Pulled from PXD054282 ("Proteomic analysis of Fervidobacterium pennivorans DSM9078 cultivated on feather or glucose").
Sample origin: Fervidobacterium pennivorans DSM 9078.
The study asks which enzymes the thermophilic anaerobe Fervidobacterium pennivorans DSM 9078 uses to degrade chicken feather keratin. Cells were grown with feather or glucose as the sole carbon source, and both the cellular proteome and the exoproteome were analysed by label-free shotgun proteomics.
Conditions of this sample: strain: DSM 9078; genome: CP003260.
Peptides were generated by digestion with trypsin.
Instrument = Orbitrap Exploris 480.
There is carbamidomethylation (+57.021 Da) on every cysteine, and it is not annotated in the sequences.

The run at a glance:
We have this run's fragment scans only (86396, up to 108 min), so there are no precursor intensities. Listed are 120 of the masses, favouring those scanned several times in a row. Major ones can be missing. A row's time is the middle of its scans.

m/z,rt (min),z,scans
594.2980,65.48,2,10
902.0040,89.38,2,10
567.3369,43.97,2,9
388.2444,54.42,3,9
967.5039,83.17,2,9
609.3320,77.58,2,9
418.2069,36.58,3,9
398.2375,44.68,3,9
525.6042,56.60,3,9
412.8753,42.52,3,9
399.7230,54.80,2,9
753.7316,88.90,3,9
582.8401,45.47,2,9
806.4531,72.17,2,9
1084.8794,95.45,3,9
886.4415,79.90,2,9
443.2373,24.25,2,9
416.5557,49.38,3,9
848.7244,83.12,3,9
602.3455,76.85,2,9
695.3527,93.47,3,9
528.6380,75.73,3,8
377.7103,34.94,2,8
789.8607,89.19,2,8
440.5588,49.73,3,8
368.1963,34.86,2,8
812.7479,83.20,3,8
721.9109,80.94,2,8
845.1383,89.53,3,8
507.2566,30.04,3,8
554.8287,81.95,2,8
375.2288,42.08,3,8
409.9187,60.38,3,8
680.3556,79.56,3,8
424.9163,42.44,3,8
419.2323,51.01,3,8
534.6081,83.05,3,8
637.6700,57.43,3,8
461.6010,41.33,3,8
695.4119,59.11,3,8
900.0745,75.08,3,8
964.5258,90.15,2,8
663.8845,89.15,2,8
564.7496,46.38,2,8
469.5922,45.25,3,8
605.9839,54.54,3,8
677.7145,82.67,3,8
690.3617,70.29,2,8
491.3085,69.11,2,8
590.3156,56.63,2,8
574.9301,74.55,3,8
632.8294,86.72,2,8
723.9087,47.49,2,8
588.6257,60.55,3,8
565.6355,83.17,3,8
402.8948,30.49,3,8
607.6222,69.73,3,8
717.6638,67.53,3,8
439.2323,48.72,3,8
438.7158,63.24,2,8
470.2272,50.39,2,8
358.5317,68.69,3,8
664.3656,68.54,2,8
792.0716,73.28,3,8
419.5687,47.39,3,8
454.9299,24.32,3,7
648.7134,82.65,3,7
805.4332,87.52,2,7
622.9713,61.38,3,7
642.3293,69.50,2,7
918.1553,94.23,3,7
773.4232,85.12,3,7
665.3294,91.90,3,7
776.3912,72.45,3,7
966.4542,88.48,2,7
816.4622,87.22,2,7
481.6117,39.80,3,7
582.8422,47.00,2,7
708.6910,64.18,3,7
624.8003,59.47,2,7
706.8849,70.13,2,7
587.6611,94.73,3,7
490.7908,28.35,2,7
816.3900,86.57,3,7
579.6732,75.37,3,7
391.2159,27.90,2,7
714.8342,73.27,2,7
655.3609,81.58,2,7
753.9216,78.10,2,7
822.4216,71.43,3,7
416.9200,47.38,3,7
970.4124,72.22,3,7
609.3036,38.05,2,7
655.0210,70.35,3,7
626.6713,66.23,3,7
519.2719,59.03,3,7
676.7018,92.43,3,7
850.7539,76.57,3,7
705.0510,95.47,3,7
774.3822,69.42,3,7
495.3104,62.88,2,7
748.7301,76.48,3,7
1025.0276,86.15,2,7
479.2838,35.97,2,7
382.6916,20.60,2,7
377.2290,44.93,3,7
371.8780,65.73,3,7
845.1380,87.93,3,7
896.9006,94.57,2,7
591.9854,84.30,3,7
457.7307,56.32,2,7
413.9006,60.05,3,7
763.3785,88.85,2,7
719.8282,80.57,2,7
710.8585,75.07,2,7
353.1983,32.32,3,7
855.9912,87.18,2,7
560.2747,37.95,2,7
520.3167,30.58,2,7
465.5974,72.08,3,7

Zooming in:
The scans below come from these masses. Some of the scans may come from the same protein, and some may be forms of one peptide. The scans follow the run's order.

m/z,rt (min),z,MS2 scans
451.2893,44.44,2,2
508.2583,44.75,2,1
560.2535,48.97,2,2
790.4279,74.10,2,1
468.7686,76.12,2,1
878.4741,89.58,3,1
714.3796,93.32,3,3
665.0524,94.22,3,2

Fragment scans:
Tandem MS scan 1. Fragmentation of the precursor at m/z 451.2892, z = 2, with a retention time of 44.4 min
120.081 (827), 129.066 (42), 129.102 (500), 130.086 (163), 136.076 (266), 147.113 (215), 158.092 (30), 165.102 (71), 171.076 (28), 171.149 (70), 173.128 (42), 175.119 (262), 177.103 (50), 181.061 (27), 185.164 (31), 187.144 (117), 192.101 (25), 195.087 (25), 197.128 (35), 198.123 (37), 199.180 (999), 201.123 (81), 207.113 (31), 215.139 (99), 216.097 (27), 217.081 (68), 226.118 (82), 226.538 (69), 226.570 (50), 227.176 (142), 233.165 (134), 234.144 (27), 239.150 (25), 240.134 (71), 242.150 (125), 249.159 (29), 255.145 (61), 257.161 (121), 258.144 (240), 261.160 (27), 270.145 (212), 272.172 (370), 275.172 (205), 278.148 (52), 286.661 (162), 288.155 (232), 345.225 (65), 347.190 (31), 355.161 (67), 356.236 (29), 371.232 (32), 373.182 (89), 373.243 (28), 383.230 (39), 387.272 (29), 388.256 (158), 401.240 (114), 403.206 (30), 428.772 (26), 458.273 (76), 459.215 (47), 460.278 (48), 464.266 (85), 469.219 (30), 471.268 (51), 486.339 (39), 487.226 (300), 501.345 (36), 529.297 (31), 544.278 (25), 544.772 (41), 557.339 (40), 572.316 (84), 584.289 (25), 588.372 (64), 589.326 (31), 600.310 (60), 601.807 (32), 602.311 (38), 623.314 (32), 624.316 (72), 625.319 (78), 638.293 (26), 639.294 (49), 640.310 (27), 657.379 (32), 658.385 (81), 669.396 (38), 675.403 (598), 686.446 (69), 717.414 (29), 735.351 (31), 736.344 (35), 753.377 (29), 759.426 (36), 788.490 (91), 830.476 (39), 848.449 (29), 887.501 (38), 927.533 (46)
Labelled peaks:
199.180: a2
675.403: y6
129.102: y1-H2O
258.144: y2-NH3
288.155: internal ISS
147.113: y1
270.145: internal ISS-H2O
275.172: y2
130.086: y1-NH3
388.256: y3
227.176: b2
257.161: y2-H2O
401.240: b4
788.490: y7
588.372: y5
383.230: b4-H2O
501.345: y4
371.232: y3-NH3
373.243: a4
Ranking: {"LISSIIQK": 0.99}
Source protein: Flagellar M-ring protein (Ferpe_1048, H9UCB2)
Likely co-fragmented peptide: AGLTVSVPR (2+, m/z 450.27): b2 129.066, y1 175.119, b3 242.150, y2 272.172, y4 458.273, b6 529.297, y5 557.339, y6 658.385

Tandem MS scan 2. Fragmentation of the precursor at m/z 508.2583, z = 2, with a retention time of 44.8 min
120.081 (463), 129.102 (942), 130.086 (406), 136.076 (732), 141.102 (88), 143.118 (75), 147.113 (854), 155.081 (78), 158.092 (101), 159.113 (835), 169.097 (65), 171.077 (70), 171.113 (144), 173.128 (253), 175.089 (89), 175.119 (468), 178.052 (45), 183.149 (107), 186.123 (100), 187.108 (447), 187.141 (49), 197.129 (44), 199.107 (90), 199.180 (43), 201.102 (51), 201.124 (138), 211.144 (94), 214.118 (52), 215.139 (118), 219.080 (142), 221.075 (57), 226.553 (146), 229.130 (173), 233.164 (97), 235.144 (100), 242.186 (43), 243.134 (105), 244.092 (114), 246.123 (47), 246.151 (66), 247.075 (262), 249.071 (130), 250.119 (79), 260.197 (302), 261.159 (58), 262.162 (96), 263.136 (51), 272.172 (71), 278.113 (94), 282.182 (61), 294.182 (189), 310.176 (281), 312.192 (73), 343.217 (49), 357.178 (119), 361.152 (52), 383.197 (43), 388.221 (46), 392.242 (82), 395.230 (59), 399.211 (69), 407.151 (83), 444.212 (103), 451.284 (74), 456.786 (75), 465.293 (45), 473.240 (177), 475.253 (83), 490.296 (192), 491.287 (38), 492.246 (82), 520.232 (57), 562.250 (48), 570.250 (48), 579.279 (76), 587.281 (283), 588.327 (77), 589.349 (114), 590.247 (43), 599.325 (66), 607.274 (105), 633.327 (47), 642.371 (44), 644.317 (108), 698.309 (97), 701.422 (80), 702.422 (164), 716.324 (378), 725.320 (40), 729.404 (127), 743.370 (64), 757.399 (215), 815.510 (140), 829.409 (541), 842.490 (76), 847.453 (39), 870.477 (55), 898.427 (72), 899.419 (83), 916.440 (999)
Labelled peaks:
916.440: y7
129.102: y1-H2O
147.113: y1
159.113: a2
136.076: Y immonium
829.409: y6
187.108: b2
130.086: y1-NH3
716.324: y5
587.281: y4
310.176: y2
173.128: internal SL-CO
473.240: y3
201.124: internal SL
357.178: internal LEN
215.139: internal LE-CO
244.092: internal EN
243.134: internal LE
444.212: internal SLEN
698.309: y5-H2O
278.113: internal NY
899.419: y7-NH3
250.119: internal NY-CO
898.427: y7-H2O
169.097: b2-H2O
282.182: b3-H2O
570.250: y4-NH3
Ranking: {"VSLENYYK": 0.99}
Source protein: Flagellar M-ring protein (Ferpe_1048, H9UCB2)

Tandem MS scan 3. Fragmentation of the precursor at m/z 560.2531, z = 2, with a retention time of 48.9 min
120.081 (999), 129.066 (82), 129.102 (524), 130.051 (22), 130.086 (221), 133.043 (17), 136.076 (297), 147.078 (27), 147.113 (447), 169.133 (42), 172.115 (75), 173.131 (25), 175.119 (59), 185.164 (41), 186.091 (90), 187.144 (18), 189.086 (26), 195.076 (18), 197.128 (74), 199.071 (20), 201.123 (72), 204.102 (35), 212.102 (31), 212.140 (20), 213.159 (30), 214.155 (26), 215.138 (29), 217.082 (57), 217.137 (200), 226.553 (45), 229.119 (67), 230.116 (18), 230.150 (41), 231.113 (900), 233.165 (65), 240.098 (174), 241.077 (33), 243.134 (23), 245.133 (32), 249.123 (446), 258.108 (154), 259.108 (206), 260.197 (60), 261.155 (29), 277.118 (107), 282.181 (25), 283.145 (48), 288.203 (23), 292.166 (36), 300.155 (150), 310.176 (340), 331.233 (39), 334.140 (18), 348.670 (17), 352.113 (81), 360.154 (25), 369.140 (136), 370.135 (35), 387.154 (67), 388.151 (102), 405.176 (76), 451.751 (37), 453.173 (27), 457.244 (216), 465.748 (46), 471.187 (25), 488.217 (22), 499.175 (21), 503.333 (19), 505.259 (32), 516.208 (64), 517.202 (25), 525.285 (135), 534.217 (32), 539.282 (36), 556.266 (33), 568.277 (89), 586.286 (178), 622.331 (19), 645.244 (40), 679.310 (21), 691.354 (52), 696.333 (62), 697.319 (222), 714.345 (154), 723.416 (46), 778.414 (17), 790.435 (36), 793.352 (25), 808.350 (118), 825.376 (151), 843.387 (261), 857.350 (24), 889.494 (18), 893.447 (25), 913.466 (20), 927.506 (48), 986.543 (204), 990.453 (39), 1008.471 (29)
Labelled peaks:
120.081: F immonium
129.102: y1-H2O
147.113: y1
249.123: a2
310.176: y2
136.076: Y immonium
843.387: y6
697.319: y5-NH3
130.086: y1-NH3
457.244: y3
259.108: b2-H2O
586.286: y4
240.098: internal EQ-H2O
714.345: y5
258.108: internal EQ
825.376: y6-H2O
369.140: internal EQE-H2O
277.118: b2
388.151: b3-H2O
568.277: y4-H2O
405.176: internal FEQ
387.154: internal EQE
516.208: b4-H2O
696.333: y5-H2O
645.244: b5-H2O
990.453: y7
292.166: y2-H2O
534.217: b4
348.670: y5-H2O++
Ranking: {"EFEQEFYK": 0.99}
Source protein: Flagellar M-ring protein (Ferpe_1048, H9UCB2)

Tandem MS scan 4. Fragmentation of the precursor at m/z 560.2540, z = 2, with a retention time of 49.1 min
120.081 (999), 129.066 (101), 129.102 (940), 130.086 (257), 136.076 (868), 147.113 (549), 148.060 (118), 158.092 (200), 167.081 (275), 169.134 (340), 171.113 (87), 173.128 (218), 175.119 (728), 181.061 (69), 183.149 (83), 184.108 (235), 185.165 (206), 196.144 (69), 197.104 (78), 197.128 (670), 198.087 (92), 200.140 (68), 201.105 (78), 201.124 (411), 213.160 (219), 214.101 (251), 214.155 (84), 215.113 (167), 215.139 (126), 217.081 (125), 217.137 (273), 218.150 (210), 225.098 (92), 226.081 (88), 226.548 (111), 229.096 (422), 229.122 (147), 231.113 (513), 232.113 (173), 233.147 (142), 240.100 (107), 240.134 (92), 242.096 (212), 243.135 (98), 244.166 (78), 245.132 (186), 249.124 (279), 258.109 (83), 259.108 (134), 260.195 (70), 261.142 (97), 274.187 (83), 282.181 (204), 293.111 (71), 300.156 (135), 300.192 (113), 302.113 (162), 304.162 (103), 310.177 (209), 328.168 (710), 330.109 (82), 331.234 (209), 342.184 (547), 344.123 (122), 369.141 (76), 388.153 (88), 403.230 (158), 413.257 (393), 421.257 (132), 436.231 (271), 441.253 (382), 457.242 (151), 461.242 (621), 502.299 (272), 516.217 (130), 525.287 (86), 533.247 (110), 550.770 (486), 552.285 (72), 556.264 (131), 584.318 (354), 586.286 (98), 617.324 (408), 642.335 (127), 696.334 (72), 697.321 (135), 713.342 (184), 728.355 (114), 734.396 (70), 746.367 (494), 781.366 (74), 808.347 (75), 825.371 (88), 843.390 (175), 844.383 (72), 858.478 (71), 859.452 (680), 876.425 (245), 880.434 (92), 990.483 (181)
The same precursor as scan 3 and at about the same time. The peaks in common include that scan's y1, y2, y3, y4 and y6.
Labelled peaks:
120.081: F immonium
129.102: y1-H2O
136.076: Y immonium
147.113: y1
249.124: a2
130.086: y1-NH3
310.177: y2
843.390: y6
457.242: y3
697.321: y5-NH3
259.108: b2-H2O
516.217: b4-H2O
586.286: y4
825.371: y6-H2O
388.153: b3-H2O
696.334: y5-H2O
Ranking: {"EFEQEFYK": 0.99}
Source protein: Flagellar M-ring protein (Ferpe_1048, H9UCB2)

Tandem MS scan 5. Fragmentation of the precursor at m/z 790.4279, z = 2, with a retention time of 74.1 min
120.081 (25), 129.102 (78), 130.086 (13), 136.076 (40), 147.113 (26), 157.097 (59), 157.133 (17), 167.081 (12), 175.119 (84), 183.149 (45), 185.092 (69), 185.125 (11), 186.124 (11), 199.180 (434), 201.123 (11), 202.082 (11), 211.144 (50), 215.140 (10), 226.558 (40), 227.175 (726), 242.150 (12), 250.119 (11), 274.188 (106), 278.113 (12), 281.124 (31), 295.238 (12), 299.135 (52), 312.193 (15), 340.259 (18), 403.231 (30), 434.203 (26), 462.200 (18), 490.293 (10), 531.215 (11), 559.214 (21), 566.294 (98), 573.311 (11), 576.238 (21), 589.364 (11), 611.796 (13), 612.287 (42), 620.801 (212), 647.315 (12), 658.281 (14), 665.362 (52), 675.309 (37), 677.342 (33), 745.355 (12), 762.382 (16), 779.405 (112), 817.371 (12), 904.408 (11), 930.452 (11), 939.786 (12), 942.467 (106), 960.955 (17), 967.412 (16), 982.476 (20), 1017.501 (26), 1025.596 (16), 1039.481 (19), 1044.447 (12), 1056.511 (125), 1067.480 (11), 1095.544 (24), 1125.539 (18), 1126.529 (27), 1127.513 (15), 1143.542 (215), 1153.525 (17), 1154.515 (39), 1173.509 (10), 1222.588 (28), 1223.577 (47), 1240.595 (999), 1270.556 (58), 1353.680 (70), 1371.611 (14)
Labelled peaks:
1240.595: y10
227.175: b2
199.180: a2
1143.542: y9
620.801: y10++
1056.511: y8
779.405: y6
274.188: y2
942.467: y7
566.294: y4
175.119: y1
1353.680: y11
185.092: internal PS
157.097: internal PS-CO
299.135: internal PSN
665.362: y5
211.144: internal IP
1223.577: y10-NH3
183.149: internal IP-CO
612.287: y10-NH3++
136.076: Y immonium
675.309: internal PSNYNV
677.342: y11++
281.124: internal PSN-H2O
403.231: y3
1222.588: y10-H2O
576.238: internal PSNYN
1039.481: y8-NH3
340.259: b3
1125.539: y9-H2O
462.200: internal PSNY
762.382: y6-NH3
611.796: y10-H2O++
167.081: internal PS-H2O
278.113: internal NY
250.119: internal NY-CO
202.082: internal SN
Ranking: {"ILIPSNYNVYEVR": 0.99}
Source protein: Flagellar M-ring protein (Ferpe_1048, H9UCB2)

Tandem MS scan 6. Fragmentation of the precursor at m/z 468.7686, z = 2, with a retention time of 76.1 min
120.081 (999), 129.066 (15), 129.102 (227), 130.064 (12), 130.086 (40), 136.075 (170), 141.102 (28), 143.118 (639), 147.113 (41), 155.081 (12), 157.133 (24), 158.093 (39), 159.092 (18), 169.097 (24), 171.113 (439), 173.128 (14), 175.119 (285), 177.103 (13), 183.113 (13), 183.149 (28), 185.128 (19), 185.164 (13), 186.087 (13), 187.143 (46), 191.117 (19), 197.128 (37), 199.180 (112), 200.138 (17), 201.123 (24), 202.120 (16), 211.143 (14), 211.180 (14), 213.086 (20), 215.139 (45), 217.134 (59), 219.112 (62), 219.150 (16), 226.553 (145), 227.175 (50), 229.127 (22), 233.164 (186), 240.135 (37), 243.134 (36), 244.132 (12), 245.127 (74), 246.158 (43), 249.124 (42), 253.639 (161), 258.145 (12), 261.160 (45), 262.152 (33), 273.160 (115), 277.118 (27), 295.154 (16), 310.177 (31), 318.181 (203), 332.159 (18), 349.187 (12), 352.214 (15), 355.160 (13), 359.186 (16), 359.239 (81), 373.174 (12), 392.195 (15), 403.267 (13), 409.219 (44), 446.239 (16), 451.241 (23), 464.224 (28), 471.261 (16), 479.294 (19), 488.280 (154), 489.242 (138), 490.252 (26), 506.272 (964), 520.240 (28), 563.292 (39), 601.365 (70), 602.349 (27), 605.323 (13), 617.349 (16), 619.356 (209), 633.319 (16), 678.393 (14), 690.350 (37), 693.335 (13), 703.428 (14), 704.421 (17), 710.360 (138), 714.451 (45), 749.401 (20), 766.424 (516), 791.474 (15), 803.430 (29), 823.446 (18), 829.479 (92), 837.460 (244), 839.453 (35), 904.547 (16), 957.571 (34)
Labelled peaks:
120.081: F immonium
506.272: y4
143.118: a2
766.424: y6
171.113: b2
175.119: y1
837.460: y7
619.356: y5
318.181: b3
233.164: internal FL-CO
253.639: y4++
489.242: y4-NH3
245.127: y2-NH3
219.112: internal AF
261.160: internal FL
409.219: y3
158.093: y1-NH3
262.152: y2
183.149: internal LP-CO
749.401: y6-NH3
191.117: internal AF-CO
332.159: internal PFS
392.195: y3-NH3
211.143: internal LP
Ranking: {"VAFLPFSR": 0.99}
Source protein: Flagellar M-ring protein (Ferpe_1048, H9UCB2)

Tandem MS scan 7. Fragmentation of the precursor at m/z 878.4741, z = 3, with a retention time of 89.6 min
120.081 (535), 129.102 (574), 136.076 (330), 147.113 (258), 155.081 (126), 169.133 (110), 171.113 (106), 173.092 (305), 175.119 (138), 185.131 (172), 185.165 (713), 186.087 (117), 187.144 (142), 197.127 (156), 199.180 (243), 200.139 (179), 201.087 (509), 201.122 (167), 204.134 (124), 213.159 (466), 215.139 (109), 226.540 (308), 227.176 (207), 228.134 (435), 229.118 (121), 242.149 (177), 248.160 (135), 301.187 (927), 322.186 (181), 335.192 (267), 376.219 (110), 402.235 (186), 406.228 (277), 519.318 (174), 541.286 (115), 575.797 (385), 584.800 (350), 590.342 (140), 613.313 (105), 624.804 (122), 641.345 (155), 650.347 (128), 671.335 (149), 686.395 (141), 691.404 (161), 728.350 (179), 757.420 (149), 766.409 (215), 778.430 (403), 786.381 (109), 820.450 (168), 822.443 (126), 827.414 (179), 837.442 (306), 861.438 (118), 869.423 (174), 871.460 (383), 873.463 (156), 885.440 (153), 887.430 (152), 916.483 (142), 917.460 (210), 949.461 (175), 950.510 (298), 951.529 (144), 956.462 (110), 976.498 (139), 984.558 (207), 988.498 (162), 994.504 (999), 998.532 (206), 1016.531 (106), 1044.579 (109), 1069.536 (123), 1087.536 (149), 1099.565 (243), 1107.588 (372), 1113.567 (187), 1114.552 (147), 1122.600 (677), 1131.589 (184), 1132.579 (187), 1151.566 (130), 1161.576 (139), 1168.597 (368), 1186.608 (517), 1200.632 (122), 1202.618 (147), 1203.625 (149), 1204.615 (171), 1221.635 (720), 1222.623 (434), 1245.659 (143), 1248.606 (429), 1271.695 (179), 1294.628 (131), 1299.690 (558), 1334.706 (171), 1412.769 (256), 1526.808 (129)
Labelled peaks:
994.504: y10
1221.635: y12
185.165: a2
129.102: y1-H2O
1299.690: b12
1186.608: b11
213.159: b2
778.430: y8
1107.588: y11
1168.597: b11-H2O
584.800: b11-H2O++
406.228: y4
335.192: y3
147.113: y1
1412.769: b13
1099.565: b10
998.532: b9
1271.695: a12
519.318: y5
1334.706: y13
1204.615: y12-NH3
820.450: b15++
691.404: y7
641.345: b12-H2O++
885.440: b8
1203.625: y12-H2O
1202.618: y23-NH3++
590.342: y6
976.498: y10-H2O
248.160: y2
1526.808: b14
650.347: b12++
541.286: b10-H2O++
Ranking: {"VIDQTGRDLTSLLNLDTSTALASTK": 0.99}
Source protein: Flagellar M-ring protein (Ferpe_1048, H9UCB2)
Likely co-fragmented peptide: AELGNSENADKLFNFLNAGNLTPGK (3+, m/z 878.78): b2 201.087, y2 204.134, y3 301.187, y4 402.235, y8 757.420, y9 871.460, y12 1245.659

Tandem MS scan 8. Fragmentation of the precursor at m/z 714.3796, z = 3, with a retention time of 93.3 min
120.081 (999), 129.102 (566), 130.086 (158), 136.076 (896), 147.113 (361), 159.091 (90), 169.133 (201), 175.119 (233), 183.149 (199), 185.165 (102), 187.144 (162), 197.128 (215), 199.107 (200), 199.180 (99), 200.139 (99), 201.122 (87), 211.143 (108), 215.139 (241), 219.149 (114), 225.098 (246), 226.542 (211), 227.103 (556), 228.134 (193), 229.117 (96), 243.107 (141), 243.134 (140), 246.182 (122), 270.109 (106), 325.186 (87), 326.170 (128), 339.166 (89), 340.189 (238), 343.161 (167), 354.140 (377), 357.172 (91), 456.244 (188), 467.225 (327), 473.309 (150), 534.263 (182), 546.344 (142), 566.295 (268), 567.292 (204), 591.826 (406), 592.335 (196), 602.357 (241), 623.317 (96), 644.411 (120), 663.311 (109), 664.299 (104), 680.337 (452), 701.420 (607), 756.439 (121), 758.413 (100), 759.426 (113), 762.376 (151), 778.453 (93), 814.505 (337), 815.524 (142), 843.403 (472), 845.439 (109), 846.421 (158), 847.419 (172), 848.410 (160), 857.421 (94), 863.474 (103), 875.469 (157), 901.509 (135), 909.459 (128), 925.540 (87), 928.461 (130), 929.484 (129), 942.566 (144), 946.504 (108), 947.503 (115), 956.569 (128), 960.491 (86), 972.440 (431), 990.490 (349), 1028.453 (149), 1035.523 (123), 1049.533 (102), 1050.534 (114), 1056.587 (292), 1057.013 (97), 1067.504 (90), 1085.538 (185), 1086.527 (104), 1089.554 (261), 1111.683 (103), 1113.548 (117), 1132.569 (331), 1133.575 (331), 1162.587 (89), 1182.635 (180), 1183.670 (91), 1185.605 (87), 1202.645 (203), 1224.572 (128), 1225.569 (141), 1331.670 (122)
Labelled peaks:
136.076: Y immonium
701.420: y6
129.102: y1-H2O
843.403: b7
680.337: b6
972.440: b8
354.140: b3
147.113: y1
814.505: y7
467.225: b4
566.295: b5
225.098: b2
602.357: y5
456.244: internal EIVN
1085.538: b9
534.263: b9-H2O++
343.161: internal VEN
130.086: y1-NH3
473.309: y4
942.566: y8
246.182: y2
663.311: b6-NH3
1067.504: b9-H2O
925.540: y8-NH3
Ranking: {"SHEIVNYELNQIVENIVK": 0.99}
Source protein: Flagellar M-ring protein (Ferpe_1048, H9UCB2)

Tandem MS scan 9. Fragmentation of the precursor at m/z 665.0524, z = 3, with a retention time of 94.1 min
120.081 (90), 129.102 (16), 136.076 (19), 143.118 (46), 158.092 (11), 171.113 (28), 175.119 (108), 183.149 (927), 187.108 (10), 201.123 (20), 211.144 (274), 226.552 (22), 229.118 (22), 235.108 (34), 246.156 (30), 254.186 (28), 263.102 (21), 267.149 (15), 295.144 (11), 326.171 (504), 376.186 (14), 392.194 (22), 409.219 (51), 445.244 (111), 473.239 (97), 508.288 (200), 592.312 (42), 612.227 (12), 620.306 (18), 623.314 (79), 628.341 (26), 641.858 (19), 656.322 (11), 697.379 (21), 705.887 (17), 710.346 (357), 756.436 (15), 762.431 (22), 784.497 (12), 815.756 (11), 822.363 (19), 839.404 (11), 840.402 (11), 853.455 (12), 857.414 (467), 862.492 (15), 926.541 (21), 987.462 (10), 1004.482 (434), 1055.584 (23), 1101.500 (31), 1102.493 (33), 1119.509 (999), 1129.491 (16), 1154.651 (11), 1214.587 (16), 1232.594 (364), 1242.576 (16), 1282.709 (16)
Labelled peaks:
175.119: y1
143.118: a2
171.113: b2
628.341: y5
1055.584: y9
762.431: y14++
926.541: y8
697.379: y13-NH3++
641.858: y12++
705.887: y13++
1282.709: y12
862.492: y16++
756.436: y6
158.092: y1-NH3
1154.651: y10
Ranking: {"GIVSLIQGAVEGIKPENIR": 0.90}
Source protein: Flagellar M-ring protein (Ferpe_1048, H9UCB2)

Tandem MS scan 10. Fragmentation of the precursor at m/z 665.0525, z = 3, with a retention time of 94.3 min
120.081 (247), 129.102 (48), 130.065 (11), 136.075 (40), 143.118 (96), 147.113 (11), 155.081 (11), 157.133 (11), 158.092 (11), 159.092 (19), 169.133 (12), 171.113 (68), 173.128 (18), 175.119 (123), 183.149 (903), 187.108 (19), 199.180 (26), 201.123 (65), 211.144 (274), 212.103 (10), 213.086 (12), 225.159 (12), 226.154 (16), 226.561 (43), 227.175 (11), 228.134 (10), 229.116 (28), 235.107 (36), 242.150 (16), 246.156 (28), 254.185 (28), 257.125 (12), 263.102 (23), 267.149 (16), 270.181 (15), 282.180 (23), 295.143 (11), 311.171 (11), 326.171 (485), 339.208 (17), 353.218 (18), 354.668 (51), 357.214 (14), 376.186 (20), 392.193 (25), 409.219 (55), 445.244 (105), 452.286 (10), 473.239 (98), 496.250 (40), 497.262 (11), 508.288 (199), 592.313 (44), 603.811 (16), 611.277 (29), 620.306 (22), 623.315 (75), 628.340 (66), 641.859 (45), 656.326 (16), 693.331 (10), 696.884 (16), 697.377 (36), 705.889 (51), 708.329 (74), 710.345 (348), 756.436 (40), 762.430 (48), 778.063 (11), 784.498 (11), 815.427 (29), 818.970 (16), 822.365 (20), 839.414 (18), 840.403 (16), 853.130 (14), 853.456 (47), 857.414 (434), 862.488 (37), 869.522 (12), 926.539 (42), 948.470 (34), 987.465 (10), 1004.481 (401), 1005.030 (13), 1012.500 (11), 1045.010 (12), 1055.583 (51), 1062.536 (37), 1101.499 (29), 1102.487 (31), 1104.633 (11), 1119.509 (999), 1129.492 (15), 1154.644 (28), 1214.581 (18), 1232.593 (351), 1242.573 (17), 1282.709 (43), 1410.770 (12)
The same precursor as scan 9 and at about the same time. Shared peaks include scan 9's y8, y9, y10, y12, y12++, y13++, y14++ and y16++.
Labelled peaks:
175.119: y1
143.118: a2
171.113: b2
628.340: y5
705.889: y13++
1055.583: y9
762.430: y14++
641.859: y12++
1282.709: y12
926.539: y8
756.436: y6
862.488: y16++
697.377: y13-NH3++
1154.644: y10
818.970: y15++
696.884: y13-H2O++
270.181: b3
357.214: b4
1410.770: y13
869.522: y7
158.092: y1-NH3
452.286: b5-H2O
Ranking: {"GIVSLIQGAVEGIKPENIR": 0.90}
Source protein: Flagellar M-ring protein (Ferpe_1048, H9UCB2)

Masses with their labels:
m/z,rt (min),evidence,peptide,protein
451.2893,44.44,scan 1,LISSIIQK,Flagellar M-ring protein (H9UCB2)
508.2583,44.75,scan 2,VSLENYYK,Flagellar M-ring protein (H9UCB2)
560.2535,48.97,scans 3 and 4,EFEQEFYK,Flagellar M-ring protein (H9UCB2)
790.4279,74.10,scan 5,ILIPSNYNVYEVR,Flagellar M-ring protein (H9UCB2)
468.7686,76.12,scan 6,VAFLPFSR,Flagellar M-ring protein (H9UCB2)
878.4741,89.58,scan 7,VIDQTGRDLTSLLNLDTSTALASTK,Flagellar M-ring protein (H9UCB2)
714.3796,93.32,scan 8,SHEIVNYELNQIVENIVK,Flagellar M-ring protein (H9UCB2)
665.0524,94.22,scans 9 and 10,GIVSLIQGAVEGIKPENIR,Flagellar M-ring protein (H9UCB2)

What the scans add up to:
- Scans 1, 2, 3, 4, 5, 6, 7, 8, 9 and 10: 8 peptides of Flagellar M-ring protein (Ferpe_1048, H9UCB2). These scans cover residues 85-97, 194-237, 242-249, 340-357, 390-397 and 412-427 of its 535 residues.